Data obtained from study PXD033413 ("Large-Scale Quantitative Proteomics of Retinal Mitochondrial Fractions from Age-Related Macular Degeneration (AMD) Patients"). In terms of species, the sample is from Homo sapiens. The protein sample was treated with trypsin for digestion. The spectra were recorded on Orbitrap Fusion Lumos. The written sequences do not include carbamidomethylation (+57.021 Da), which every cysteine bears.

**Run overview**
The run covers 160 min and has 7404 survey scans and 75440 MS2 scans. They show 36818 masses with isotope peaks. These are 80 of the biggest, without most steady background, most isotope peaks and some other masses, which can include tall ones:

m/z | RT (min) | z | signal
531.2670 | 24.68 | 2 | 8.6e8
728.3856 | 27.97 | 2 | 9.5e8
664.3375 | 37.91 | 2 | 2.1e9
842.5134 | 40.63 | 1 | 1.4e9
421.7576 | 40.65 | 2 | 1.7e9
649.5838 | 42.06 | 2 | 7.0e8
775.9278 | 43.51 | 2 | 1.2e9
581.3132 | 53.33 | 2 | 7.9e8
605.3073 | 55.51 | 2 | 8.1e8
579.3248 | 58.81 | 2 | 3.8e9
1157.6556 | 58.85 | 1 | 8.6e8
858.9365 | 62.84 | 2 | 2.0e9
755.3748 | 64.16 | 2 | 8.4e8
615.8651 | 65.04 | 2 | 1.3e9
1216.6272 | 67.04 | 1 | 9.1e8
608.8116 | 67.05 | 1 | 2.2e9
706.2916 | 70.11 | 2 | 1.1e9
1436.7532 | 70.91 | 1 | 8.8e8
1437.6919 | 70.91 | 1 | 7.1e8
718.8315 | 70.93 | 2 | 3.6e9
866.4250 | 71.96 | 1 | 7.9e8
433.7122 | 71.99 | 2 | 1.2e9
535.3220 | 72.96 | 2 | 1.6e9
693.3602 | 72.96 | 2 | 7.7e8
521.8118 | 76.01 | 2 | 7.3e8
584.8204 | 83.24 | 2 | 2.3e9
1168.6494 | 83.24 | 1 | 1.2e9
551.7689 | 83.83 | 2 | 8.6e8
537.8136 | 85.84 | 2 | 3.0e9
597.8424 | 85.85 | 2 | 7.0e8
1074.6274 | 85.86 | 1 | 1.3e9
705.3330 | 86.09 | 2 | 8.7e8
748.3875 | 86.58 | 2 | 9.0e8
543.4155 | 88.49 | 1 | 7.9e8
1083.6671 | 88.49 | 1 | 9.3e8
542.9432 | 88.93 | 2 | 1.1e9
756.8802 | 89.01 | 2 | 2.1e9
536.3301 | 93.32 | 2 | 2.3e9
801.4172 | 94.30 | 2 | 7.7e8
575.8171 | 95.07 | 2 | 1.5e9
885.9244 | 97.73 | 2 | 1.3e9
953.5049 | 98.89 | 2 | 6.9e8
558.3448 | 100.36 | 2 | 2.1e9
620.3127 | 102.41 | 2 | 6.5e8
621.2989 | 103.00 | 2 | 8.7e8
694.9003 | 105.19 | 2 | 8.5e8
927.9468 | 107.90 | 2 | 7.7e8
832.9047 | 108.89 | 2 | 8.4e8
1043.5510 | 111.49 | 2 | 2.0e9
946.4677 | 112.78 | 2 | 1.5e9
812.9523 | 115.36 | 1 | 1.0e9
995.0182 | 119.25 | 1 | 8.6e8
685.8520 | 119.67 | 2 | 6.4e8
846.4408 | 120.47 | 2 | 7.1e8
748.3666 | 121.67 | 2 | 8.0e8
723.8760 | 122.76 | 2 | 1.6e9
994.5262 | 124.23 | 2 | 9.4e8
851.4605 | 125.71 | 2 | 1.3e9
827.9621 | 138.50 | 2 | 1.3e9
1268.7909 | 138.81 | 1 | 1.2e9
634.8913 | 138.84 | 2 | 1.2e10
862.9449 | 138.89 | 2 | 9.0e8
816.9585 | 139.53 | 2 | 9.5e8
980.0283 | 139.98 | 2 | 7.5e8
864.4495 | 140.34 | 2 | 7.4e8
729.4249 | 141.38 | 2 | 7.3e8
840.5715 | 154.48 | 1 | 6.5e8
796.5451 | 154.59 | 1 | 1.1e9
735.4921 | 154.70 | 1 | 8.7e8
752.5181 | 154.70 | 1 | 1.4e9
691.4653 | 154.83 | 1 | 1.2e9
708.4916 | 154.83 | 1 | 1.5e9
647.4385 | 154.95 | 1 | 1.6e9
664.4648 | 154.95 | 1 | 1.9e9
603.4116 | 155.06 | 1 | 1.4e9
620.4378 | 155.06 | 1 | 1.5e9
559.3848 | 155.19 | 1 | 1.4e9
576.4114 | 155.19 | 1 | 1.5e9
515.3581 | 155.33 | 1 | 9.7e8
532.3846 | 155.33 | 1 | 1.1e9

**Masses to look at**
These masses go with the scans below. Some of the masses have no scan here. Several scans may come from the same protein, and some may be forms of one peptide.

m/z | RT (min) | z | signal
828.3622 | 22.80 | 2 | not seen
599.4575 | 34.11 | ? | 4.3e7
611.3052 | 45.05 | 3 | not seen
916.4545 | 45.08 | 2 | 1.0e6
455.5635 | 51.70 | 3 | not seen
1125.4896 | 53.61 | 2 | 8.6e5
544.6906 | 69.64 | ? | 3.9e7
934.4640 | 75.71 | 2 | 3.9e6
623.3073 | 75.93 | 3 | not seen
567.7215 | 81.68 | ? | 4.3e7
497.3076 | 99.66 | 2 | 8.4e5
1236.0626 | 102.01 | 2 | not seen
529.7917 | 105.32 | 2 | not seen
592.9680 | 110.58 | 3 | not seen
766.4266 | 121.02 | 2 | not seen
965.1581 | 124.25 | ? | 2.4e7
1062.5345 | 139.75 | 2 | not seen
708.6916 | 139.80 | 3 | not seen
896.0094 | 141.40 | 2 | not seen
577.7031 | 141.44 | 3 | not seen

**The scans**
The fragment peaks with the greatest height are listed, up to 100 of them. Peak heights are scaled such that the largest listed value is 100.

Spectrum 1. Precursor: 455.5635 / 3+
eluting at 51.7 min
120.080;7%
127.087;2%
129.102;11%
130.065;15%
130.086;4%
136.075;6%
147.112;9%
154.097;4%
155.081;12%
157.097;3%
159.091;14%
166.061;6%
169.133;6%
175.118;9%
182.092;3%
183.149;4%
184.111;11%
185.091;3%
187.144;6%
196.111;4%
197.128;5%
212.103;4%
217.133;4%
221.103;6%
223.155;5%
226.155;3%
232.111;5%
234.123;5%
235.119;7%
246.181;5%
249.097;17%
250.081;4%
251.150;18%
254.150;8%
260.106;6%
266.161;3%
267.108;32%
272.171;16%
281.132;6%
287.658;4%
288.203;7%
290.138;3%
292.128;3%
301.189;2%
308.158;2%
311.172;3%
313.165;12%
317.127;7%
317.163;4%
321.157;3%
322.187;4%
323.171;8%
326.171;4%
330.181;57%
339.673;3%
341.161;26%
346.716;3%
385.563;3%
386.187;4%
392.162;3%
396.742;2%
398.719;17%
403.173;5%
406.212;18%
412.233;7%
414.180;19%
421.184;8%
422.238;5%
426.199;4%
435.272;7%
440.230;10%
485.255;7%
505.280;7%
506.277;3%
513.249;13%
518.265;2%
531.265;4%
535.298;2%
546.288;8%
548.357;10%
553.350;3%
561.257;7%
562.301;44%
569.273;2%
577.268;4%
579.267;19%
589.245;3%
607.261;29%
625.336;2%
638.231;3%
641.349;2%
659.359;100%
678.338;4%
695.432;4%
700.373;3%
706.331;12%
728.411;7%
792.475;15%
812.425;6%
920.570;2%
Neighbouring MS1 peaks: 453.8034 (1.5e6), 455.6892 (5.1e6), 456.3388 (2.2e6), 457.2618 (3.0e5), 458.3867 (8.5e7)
Possible identities:
  EHPGWVPGVCVK, 99%
Matched peaks: 659.359 (y6) | 330.181 (y6²⁺) | 562.301 (y5) | 267.108 (b2) | 607.261 (b5) | 341.161 (internal-PGW) | 579.267 (a5) | 414.180 (internal-PGVC) | 406.212 (y3) | 249.097 (b2-H2O) | 159.091 (immonium W) | 513.249 (internal-PGVCV) | 706.331 (b6) | 155.081 (internal-PG) | 129.102 (y1-H2O) | 440.230 (internal-PGWV) | 147.112 (y1) | 254.150 (internal-VPG) | 421.184 (b4) | 317.127 (internal-GVC) | 505.280 (y4) | 235.119 (internal-HP) | 169.133 (internal-VP-CO) | 260.106 (internal-VC) | 232.111 (internal-VC-CO) | 403.173 (b4-H2O) | 246.181 (y2) | 197.128 (internal-VP) | 678.338 (a6) | 130.086 (y1-NH3) | 157.097 (internal-GV) | 127.087 (internal-PG-CO)

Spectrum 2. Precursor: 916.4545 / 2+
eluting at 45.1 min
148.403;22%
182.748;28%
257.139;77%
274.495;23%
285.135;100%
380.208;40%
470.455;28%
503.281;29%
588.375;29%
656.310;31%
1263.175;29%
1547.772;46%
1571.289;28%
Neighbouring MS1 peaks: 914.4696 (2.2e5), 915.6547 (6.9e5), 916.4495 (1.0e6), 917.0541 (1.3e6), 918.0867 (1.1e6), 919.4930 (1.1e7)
Possible identities:
  HFLEESEKEDLNITK, 60%
  another sequence or form, 40%
Matched peaks: 285.135 (b2) | 257.139 (a2) | 1547.772 (y13) | 380.208 (b3-H2O) | 656.310 (b5) | 588.375 (y5)

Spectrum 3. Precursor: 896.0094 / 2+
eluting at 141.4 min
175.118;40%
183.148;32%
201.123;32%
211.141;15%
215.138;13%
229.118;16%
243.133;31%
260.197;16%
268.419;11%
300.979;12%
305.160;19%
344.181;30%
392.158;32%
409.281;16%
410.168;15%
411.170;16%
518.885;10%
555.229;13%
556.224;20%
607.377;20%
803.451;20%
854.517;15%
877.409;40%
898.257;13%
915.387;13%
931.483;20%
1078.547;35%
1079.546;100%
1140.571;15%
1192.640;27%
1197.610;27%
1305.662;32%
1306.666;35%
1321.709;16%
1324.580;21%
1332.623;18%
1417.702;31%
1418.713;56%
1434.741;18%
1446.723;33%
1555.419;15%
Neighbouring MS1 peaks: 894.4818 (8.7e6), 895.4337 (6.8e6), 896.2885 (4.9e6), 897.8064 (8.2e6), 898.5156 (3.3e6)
Possible identities:
  DILKDEETLTLFLIK, 90%
Matched peaks: 1418.713 (b12) | 201.123 (a2) | 229.118 (b2) | 1321.709 (y11) | 260.197 (y2) | 1140.571 (b10-H2O)

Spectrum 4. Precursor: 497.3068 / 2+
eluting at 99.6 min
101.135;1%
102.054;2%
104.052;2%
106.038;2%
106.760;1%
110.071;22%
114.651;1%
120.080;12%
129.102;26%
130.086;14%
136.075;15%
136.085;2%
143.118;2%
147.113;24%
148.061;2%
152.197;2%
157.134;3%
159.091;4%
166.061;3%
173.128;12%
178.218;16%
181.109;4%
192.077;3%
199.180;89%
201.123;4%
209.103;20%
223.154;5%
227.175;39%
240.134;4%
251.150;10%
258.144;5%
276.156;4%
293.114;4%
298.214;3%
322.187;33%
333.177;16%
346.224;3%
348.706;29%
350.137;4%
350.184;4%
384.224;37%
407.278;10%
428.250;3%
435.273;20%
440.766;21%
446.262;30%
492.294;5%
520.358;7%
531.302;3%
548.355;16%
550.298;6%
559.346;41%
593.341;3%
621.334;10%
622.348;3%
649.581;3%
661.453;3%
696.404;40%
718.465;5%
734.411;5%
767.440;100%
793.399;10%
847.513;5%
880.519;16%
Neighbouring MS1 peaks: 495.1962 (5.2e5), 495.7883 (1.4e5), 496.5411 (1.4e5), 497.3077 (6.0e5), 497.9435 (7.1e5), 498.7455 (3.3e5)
Possible identities:
  LLAHLLGEK, 99%
Matched peaks: 767.440 (y7) | 199.180 (a2) | 559.346 (y5) | 696.404 (y6) | 227.175 (b2) | 384.224 (y7²⁺) | 322.187 (internal-LAH) | 446.262 (y4) | 348.706 (y6²⁺) | 129.102 (y1-H2O) | 147.113 (y1) | 110.071 (immonium H) | 440.766 (y8²⁺) | 435.273 (b4) | 209.103 (internal-AH) | 880.519 (y8) | 333.177 (y3) | 548.355 (b5) | 130.086 (y1-NH3) | 407.278 (a4) | 251.150 (internal-HL) | 520.358 (a5) | 718.465 (b7) | 223.154 (internal-HL-CO) | 847.513 (b8) | 258.144 (y2-H2O) | 181.109 (internal-AH-CO) | 276.156 (y2) | 428.250 (y4-H2O) | 298.214 (b3) | 102.054 (immonium E)

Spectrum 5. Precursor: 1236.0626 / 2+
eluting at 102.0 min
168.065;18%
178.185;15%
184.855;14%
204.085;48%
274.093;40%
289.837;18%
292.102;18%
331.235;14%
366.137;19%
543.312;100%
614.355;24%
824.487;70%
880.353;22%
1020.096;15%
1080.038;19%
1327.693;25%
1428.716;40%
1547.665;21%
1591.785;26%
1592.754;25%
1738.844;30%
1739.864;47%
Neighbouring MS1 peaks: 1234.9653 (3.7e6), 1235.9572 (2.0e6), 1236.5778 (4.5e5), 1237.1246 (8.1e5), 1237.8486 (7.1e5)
Possible identities:
  AGSEECVFYTDETASPLAPDLAK, 90%
Matched peaks: 543.312 (y5) | 824.487 (y8) | 1428.716 (y14) | 1738.844 (y16) | 1591.785 (y15) | 1327.693 (y13) | 614.355 (y6) | 880.353 (b8) | 331.235 (y3)

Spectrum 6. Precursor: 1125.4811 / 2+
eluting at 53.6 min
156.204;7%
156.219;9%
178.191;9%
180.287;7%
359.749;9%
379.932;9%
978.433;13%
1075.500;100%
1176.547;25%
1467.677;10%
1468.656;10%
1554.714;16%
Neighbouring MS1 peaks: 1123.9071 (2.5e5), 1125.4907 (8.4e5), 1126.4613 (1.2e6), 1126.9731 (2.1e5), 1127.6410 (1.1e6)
Possible identities:
  GSDYSWSYQTPPSSPSSSSSR, 90%
Matched peaks: 1075.500 (y11) | 1176.547 (y12) | 1554.714 (y15) | 978.433 (y10) | 1467.677 (y14)

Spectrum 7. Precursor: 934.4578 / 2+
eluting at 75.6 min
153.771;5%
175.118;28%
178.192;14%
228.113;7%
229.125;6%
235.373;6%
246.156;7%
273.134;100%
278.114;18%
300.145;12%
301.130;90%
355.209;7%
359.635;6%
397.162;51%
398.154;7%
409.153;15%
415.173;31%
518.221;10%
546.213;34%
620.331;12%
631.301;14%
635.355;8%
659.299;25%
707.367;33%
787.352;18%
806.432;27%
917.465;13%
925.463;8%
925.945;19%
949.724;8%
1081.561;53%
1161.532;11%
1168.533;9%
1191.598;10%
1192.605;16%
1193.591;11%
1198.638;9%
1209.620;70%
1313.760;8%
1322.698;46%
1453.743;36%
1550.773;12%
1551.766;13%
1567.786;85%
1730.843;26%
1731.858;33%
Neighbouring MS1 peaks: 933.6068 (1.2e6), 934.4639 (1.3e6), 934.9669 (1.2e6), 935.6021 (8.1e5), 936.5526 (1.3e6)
Possible identities:
  HYNMLQFQVSSSSLAR, 99%
Matched peaks: 273.134 (a2) | 301.130 (b2) | 1567.786 (y14) | 1209.620 (y11) | 1081.561 (y10) | 397.162 (b3-H2O) | 1322.698 (y12) | 1453.743 (y13) | 546.213 (b4) | 707.367 (y7) | 1731.858 (y15 13C) | 415.173 (b3) | 175.118 (y1) | 806.432 (y8) | 1730.843 (y15) | 659.299 (b5) | 925.945 (precursor-NH3²⁺) | 787.352 (b6) | 278.114 (internal-YN) | 1192.605 (y11-NH3) | 409.153 (internal-YNM) | 631.301 (a5) | 1551.766 (y14-NH3 13C) | 917.465 (y9-NH3) | 620.331 (y6) | 1550.773 (y14-NH3) | 1161.532 (b9) | 1191.598 (y11-H2O) | 925.463 (precursor-H2O²⁺) | 246.156 (y2)

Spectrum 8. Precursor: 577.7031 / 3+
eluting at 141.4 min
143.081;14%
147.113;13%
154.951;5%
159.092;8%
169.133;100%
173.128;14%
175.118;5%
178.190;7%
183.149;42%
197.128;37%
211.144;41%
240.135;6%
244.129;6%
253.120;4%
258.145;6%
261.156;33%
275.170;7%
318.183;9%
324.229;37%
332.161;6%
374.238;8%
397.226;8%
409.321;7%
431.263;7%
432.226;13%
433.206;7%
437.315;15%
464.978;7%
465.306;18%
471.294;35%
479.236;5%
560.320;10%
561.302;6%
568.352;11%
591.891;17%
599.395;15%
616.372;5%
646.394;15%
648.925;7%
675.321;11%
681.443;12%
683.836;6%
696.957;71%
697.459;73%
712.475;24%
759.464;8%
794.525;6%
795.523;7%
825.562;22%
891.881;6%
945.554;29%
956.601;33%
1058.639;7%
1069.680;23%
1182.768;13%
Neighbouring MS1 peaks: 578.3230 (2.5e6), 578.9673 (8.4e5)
Possible identities:
  AAPVPLLLMILKPVQK, 99%
Matched peaks: 697.459 (y12²⁺ 13C) | 696.957 (y12²⁺) | 324.229 (internal-PLL) | 471.294 (y4) | 956.601 (y8) | 712.475 (y6) | 1069.680 (y9) | 825.562 (y7) | 591.891 (y10²⁺) | 599.395 (y5) | 437.315 (internal-PLLL) | 143.081 (b2) | 1182.768 (y10) | 147.113 (y1) | 681.443 (internal-PLLLMI) | 568.352 (internal-PLLLM) | 374.238 (y3) | 275.170 (y2) | 240.135 (b3) | 258.145 (y2-NH3)

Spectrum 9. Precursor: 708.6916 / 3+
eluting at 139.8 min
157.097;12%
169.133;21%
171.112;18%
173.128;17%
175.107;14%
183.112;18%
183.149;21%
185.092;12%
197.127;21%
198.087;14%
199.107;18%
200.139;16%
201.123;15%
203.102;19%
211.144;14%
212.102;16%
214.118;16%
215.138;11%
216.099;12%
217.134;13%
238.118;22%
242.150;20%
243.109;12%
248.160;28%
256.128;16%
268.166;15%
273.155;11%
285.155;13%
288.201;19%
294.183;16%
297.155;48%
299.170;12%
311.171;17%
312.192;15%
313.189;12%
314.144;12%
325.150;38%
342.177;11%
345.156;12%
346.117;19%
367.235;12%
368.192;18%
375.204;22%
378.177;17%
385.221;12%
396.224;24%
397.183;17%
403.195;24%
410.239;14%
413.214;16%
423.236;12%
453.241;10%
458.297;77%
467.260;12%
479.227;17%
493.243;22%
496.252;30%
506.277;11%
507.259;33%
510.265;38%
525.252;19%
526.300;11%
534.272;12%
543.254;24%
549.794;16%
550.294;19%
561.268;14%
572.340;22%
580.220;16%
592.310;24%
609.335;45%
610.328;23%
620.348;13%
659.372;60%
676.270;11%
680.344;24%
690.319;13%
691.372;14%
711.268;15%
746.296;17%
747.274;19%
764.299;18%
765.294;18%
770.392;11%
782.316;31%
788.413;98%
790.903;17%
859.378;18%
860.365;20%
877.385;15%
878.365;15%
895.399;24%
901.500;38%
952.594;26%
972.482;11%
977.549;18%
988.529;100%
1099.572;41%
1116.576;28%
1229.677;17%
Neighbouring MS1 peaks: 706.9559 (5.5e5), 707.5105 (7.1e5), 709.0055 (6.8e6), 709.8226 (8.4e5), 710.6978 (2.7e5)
Possible identities:
  TTSFCNALIQSLESNPLTK, 99%
Matched peaks: 988.529 (y9) | 788.413 (y7) | 458.297 (y4) | 659.372 (y6) | 1099.572 (y10-NH3) | 901.500 (y8) | 782.316 (b7) | 248.160 (y2) | 1116.576 (y10) | 895.399 (b8) | 572.340 (y5) | 203.102 (b2) | 550.294 (y10-H2O²⁺ 13C) | 346.117 (internal-CNA) | 765.294 (b7-NH3) | 764.299 (b7-H2O) | 1229.677 (y11) | 549.794 (y10-H2O²⁺) | 294.183 (internal-PLT-H2O) | 312.192 (internal-PLT) | 877.385 (b8-H2O) | 711.268 (b6) | 878.365 (b8-NH3) | 175.107 (a2) | 299.170 (internal-NAL) | 185.092 (b2-H2O)

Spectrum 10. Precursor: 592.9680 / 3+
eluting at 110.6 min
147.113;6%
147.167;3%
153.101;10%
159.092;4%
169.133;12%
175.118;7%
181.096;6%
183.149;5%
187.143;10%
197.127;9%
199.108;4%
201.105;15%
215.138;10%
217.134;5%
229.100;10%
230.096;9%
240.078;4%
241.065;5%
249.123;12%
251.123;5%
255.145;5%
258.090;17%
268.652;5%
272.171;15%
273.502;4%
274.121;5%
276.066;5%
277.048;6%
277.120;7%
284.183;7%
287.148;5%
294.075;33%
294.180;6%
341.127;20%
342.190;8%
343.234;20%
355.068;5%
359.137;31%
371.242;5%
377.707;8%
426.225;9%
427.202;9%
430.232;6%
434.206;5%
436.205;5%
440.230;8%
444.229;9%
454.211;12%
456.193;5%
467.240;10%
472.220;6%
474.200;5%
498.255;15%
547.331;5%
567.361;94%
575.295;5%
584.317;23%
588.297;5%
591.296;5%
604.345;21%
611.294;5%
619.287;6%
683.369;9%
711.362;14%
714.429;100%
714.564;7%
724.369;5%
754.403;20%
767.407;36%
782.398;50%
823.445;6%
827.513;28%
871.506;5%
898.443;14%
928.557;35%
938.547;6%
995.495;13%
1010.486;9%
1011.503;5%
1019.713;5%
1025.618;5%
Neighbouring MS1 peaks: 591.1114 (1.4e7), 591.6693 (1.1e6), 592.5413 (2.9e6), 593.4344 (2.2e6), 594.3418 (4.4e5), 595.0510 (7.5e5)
Possible identities:
  FRYPFAPMYGGFPVK, 99%
Matched peaks: 782.398 (b6) | 767.407 (y7) | 604.345 (y6) | 754.403 (a6) | 343.234 (y3) | 498.255 (y9²⁺) | 711.362 (b5) | 898.443 (y8) | 995.495 (y9) | 467.240 (b3) | 1010.486 (b8) | 683.369 (a5) | 440.230 (b7²⁺) | 147.113 (y1) | 287.148 (b2-NH3)

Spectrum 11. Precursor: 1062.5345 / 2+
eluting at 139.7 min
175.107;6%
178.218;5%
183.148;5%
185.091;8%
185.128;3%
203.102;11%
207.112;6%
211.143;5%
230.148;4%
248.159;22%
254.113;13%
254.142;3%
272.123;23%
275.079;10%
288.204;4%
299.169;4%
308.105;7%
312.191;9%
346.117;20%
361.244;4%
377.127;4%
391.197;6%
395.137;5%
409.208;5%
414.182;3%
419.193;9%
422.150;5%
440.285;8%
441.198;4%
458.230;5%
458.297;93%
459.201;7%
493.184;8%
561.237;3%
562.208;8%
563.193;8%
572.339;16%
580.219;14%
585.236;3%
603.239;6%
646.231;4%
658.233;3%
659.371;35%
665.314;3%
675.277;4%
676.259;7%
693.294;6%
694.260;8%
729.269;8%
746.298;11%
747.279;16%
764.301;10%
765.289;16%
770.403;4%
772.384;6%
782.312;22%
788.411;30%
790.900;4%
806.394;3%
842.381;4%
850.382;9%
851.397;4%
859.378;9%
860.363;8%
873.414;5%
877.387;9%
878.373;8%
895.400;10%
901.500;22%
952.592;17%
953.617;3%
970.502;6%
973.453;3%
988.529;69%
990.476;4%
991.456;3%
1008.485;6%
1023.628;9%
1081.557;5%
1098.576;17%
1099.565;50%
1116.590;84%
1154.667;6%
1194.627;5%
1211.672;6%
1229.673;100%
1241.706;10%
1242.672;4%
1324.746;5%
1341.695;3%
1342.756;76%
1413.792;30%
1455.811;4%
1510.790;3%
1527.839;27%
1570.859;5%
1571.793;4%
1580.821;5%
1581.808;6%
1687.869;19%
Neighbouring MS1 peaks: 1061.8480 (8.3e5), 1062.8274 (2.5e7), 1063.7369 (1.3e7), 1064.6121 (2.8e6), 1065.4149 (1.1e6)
Same neutral mass as scan 9, at another charge and at about the same time. Recurring here: scan 9's y4, y5, y6, y7, y8, y9, y10 and y11.
Possible identities:
  TTSFCNALIQSLESNPLTK, 99%
Matched peaks: 1229.673 (y11) | 458.297 (y4) | 1116.590 (y10) | 1342.756 (y12) | 988.529 (y9) | 1099.565 (y10-NH3) | 659.371 (y6) | 1413.792 (y13) | 788.411 (y7) | 1527.839 (y14) | 272.123 (b3-H2O) | 901.500 (y8) | 782.312 (b7) | 248.159 (y2) | 346.117 (internal-CNA) | 1687.869 (y15) | 1098.576 (y10-H2O) | 572.339 (y5) | 765.289 (b7-NH3) | 203.102 (b2) | 895.400 (b8) | 275.079 (internal-CN) | 764.301 (b7-H2O) | 312.191 (internal-PLT) | 419.193 (b4-H2O) | 877.387 (b8-H2O) | 878.373 (b8-NH3) | 493.184 (internal-FCNA) | 185.091 (b2-H2O) | 440.285 (y4-H2O) | 459.201 (internal-CNAL) | 308.105 (internal-FC) | 1008.485 (b9) | 1211.672 (y11-H2O) | 175.107 (a2) | 183.148 (internal-PL-CO) | 211.143 (internal-PL) | 395.137 (internal-SFC) | 1324.746 (y12-H2O) | 422.150 (internal-FCN) | 990.476 (b9-H2O) | 230.148 (y2-H2O) | 299.169 (internal-NAL) | 770.403 (y7-H2O) | 377.127 (internal-SFC-H2O) | 361.244 (y3) | 991.456 (b9-NH3)
Likely also present: LALQQDLTSMAPGLVIQAVR/2 at m/z 1062.59, with 185.128 (b2) | 952.592 (y9) | 1023.628 (y10) | 1154.667 (y11) | 1241.706 (y12) | 1570.859 (y15)

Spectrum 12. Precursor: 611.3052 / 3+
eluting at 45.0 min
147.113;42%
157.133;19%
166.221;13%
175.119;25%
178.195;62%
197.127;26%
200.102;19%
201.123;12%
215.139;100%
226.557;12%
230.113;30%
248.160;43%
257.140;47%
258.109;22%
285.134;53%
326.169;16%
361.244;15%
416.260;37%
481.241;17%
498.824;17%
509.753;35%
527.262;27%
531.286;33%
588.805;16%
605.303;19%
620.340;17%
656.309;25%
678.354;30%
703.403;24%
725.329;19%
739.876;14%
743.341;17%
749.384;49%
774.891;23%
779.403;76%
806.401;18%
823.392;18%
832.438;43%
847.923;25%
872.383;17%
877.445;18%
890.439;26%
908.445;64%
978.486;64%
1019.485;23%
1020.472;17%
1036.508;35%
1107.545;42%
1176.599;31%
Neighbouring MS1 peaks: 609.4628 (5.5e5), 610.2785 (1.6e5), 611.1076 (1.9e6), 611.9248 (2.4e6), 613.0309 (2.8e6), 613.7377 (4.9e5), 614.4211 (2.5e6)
Possible identities:
  HFLEESEKEDLNITK, 99%
Matched peaks: 285.134 (b2) | 257.140 (a2) | 832.438 (y7) | 248.160 (y2) | 147.113 (y1) | 1176.599 (y10) | 527.262 (b4) | 656.309 (b5) | 847.923 (y14²⁺) | 703.403 (y6) | 605.303 (precursor-H2O³⁺) | 725.329 (b6-H2O) | 872.383 (b7) | 743.341 (b6) | 588.805 (y10²⁺) | 361.244 (y3)

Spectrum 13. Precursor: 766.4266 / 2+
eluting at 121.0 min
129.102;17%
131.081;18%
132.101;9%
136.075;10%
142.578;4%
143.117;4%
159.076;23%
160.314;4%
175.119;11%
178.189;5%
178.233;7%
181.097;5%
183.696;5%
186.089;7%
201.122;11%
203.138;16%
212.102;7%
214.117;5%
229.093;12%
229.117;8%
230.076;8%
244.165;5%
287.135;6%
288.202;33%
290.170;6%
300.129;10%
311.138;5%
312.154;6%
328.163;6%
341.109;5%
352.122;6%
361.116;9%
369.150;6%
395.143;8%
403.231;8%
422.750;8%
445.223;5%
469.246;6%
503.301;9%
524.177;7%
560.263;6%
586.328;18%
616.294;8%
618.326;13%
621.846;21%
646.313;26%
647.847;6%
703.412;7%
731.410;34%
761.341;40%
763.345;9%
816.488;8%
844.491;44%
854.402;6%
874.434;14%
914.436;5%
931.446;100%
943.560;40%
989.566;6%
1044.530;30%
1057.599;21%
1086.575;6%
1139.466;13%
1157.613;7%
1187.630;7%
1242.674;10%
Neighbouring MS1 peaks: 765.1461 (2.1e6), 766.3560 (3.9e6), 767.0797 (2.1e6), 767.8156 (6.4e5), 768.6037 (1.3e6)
Possible identities:
  KFGGIDILVNNASAI, 99%
Matched peaks: 844.491 (b8) | 943.560 (b9) | 731.410 (b7) | 1057.599 (b10) | 621.846 (b12²⁺) | 586.328 (b11²⁺) | 203.138 (y2) | 618.326 (b6) | 1242.674 (b12) | 300.129 (internal-NNA) | 503.301 (b5) | 132.101 (y1) | 422.750 (b8²⁺) | 703.412 (a7) | 290.170 (y3) | 328.163 (internal-VNN)

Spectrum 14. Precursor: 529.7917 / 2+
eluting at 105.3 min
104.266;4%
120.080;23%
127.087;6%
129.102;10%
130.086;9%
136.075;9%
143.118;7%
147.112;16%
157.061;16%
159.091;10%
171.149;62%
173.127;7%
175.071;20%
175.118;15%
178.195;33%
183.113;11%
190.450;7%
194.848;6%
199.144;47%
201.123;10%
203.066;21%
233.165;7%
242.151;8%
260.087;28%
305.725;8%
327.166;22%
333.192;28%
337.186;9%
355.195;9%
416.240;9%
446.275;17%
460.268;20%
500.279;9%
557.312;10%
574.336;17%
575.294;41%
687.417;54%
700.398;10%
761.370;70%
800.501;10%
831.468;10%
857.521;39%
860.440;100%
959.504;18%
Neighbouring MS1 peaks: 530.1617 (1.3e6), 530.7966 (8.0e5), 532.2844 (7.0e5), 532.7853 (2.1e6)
Possible identities:
  VVVWDWVR, 99%
Matched peaks: 860.440 (y6) | 761.370 (y5) | 171.149 (a2) | 199.144 (b2) | 575.294 (y4) | 460.268 (y3) | 959.504 (y7) | 175.118 (y1) | 159.091 (immonium W)
Likely also present: SDGLLQLWK/2 at m/z 530.29, with 147.112 (y1) | 203.066 (b2) | 260.087 (b3) | 333.192 (y2) | 446.275 (y3) | 574.336 (y4) | 687.417 (y5) | 800.501 (y6) | 857.521 (y7)

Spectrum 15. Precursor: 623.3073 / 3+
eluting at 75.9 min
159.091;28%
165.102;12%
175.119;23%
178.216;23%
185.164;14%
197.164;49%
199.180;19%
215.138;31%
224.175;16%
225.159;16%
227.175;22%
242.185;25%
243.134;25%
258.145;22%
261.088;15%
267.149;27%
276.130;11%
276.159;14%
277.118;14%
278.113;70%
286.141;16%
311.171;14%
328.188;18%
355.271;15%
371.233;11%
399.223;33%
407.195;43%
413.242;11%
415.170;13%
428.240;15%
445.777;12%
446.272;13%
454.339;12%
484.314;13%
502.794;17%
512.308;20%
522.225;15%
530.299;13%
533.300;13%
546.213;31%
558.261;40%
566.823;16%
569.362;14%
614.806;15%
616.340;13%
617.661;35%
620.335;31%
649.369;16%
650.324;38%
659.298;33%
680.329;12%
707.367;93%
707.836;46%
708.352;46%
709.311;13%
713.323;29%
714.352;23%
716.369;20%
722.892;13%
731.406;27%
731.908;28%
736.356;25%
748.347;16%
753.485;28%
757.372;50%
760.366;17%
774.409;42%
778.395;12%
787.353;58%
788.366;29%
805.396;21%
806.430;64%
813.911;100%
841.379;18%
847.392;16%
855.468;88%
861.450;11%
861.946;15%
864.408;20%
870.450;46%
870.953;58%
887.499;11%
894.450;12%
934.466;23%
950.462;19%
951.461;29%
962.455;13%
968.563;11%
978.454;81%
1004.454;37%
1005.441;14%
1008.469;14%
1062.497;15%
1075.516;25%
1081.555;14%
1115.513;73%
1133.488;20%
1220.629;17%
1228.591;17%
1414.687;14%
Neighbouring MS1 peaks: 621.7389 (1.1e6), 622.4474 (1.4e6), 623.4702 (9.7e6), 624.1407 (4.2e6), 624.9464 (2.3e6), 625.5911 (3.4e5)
Same neutral mass as scan 7, at another charge and at about the same time. The peaks in common include that scan's b4, b5, b6, y1, y6, y7, y8 and y10.
Possible identities:
  HYNMLQFQVSSSSLAR, 99%
Matched peaks: 707.367 (y7) | 806.430 (y8) | 787.353 (b6) | 659.298 (b5) | 620.335 (y6) | 546.213 (b4) | 175.119 (y1) | 847.392 (b15²⁺) | 1062.497 (b8) | 1081.555 (y10) | 533.300 (y5) | 415.170 (b3) | 446.272 (y4)

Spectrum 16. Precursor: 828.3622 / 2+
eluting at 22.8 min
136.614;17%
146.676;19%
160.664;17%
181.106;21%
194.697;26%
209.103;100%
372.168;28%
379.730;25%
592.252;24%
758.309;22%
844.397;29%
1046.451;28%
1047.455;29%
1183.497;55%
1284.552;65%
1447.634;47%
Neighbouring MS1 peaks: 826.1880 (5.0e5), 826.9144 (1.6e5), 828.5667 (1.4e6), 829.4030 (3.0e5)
Possible identities:
  AHYTHSDYQYSQR, 90%
Matched peaks: 209.103 (b2) | 1284.552 (y10) | 1183.497 (y9) | 1447.634 (y11) | 1047.455 (y8 13C) | 844.397 (y6) | 372.168 (b3) | 1046.451 (y8) | 592.252 (y9²⁺) | 181.106 (a2)

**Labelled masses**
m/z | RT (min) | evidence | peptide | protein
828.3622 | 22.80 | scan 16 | AHYTHSDYQYSQR | PKP2
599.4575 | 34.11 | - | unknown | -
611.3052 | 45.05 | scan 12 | HFLEESEKEDLNITK | OMA1
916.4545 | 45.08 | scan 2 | HFLEESEKEDLNITK (uncertain) | OMA1, if the peptide is right
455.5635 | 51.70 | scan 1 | EHPGWVPGVCVK | ABCA4
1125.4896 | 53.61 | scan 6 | GSDYSWSYQTPPSSPSSSSSR | MTSS2
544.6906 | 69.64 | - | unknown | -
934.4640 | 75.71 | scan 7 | HYNMLQFQVSSSSLAR | ABCA4
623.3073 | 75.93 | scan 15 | HYNMLQFQVSSSSLAR | ABCA4
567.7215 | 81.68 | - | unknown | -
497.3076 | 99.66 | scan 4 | LLAHLLGEK | GSTK1
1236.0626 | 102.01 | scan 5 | AGSEECVFYTDETASPLAPDLAK | MTSS2
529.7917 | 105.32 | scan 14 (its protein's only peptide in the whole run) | VVVWDWVR | DCAF8 (rests on one peptide)
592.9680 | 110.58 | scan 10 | FRYPFAPMYGGFPVK | TMEM68
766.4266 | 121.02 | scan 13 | KFGGIDILVNNASAI | HSDL2
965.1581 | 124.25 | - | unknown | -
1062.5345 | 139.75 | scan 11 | TTSFCNALIQSLESNPLTK | ABCA4
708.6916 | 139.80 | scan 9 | TTSFCNALIQSLESNPLTK | ABCA4
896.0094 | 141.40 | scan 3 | DILKDEETLTLFLIK | ABCA4
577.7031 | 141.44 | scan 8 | AAPVPLLLMILKPVQK | OMA1

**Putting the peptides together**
- Scans 1, 3, 7, 9, 11 and 15: 4 peptides of Retinal-specific phospholipid-transporting ATPase ABCA4 (ABCA4, P78363). These scans cover residues 155-169, 366-384, 921-932 and 2202-2217 of its 2273 residues.
- Scans 5 and 6: 2 peptides of Protein MTSS 2 (MTSS2, Q765P7). These scans cover residues 251-271 and 610-632 of its 747 residues.
- Scans 8 and 12: 2 peptides of Metalloendopeptidase OMA1, mitochondrial (OMA1, Q96E52). These scans cover residues 144-159 and 483-497 of its 524 residues. Scan 2 may belong here too.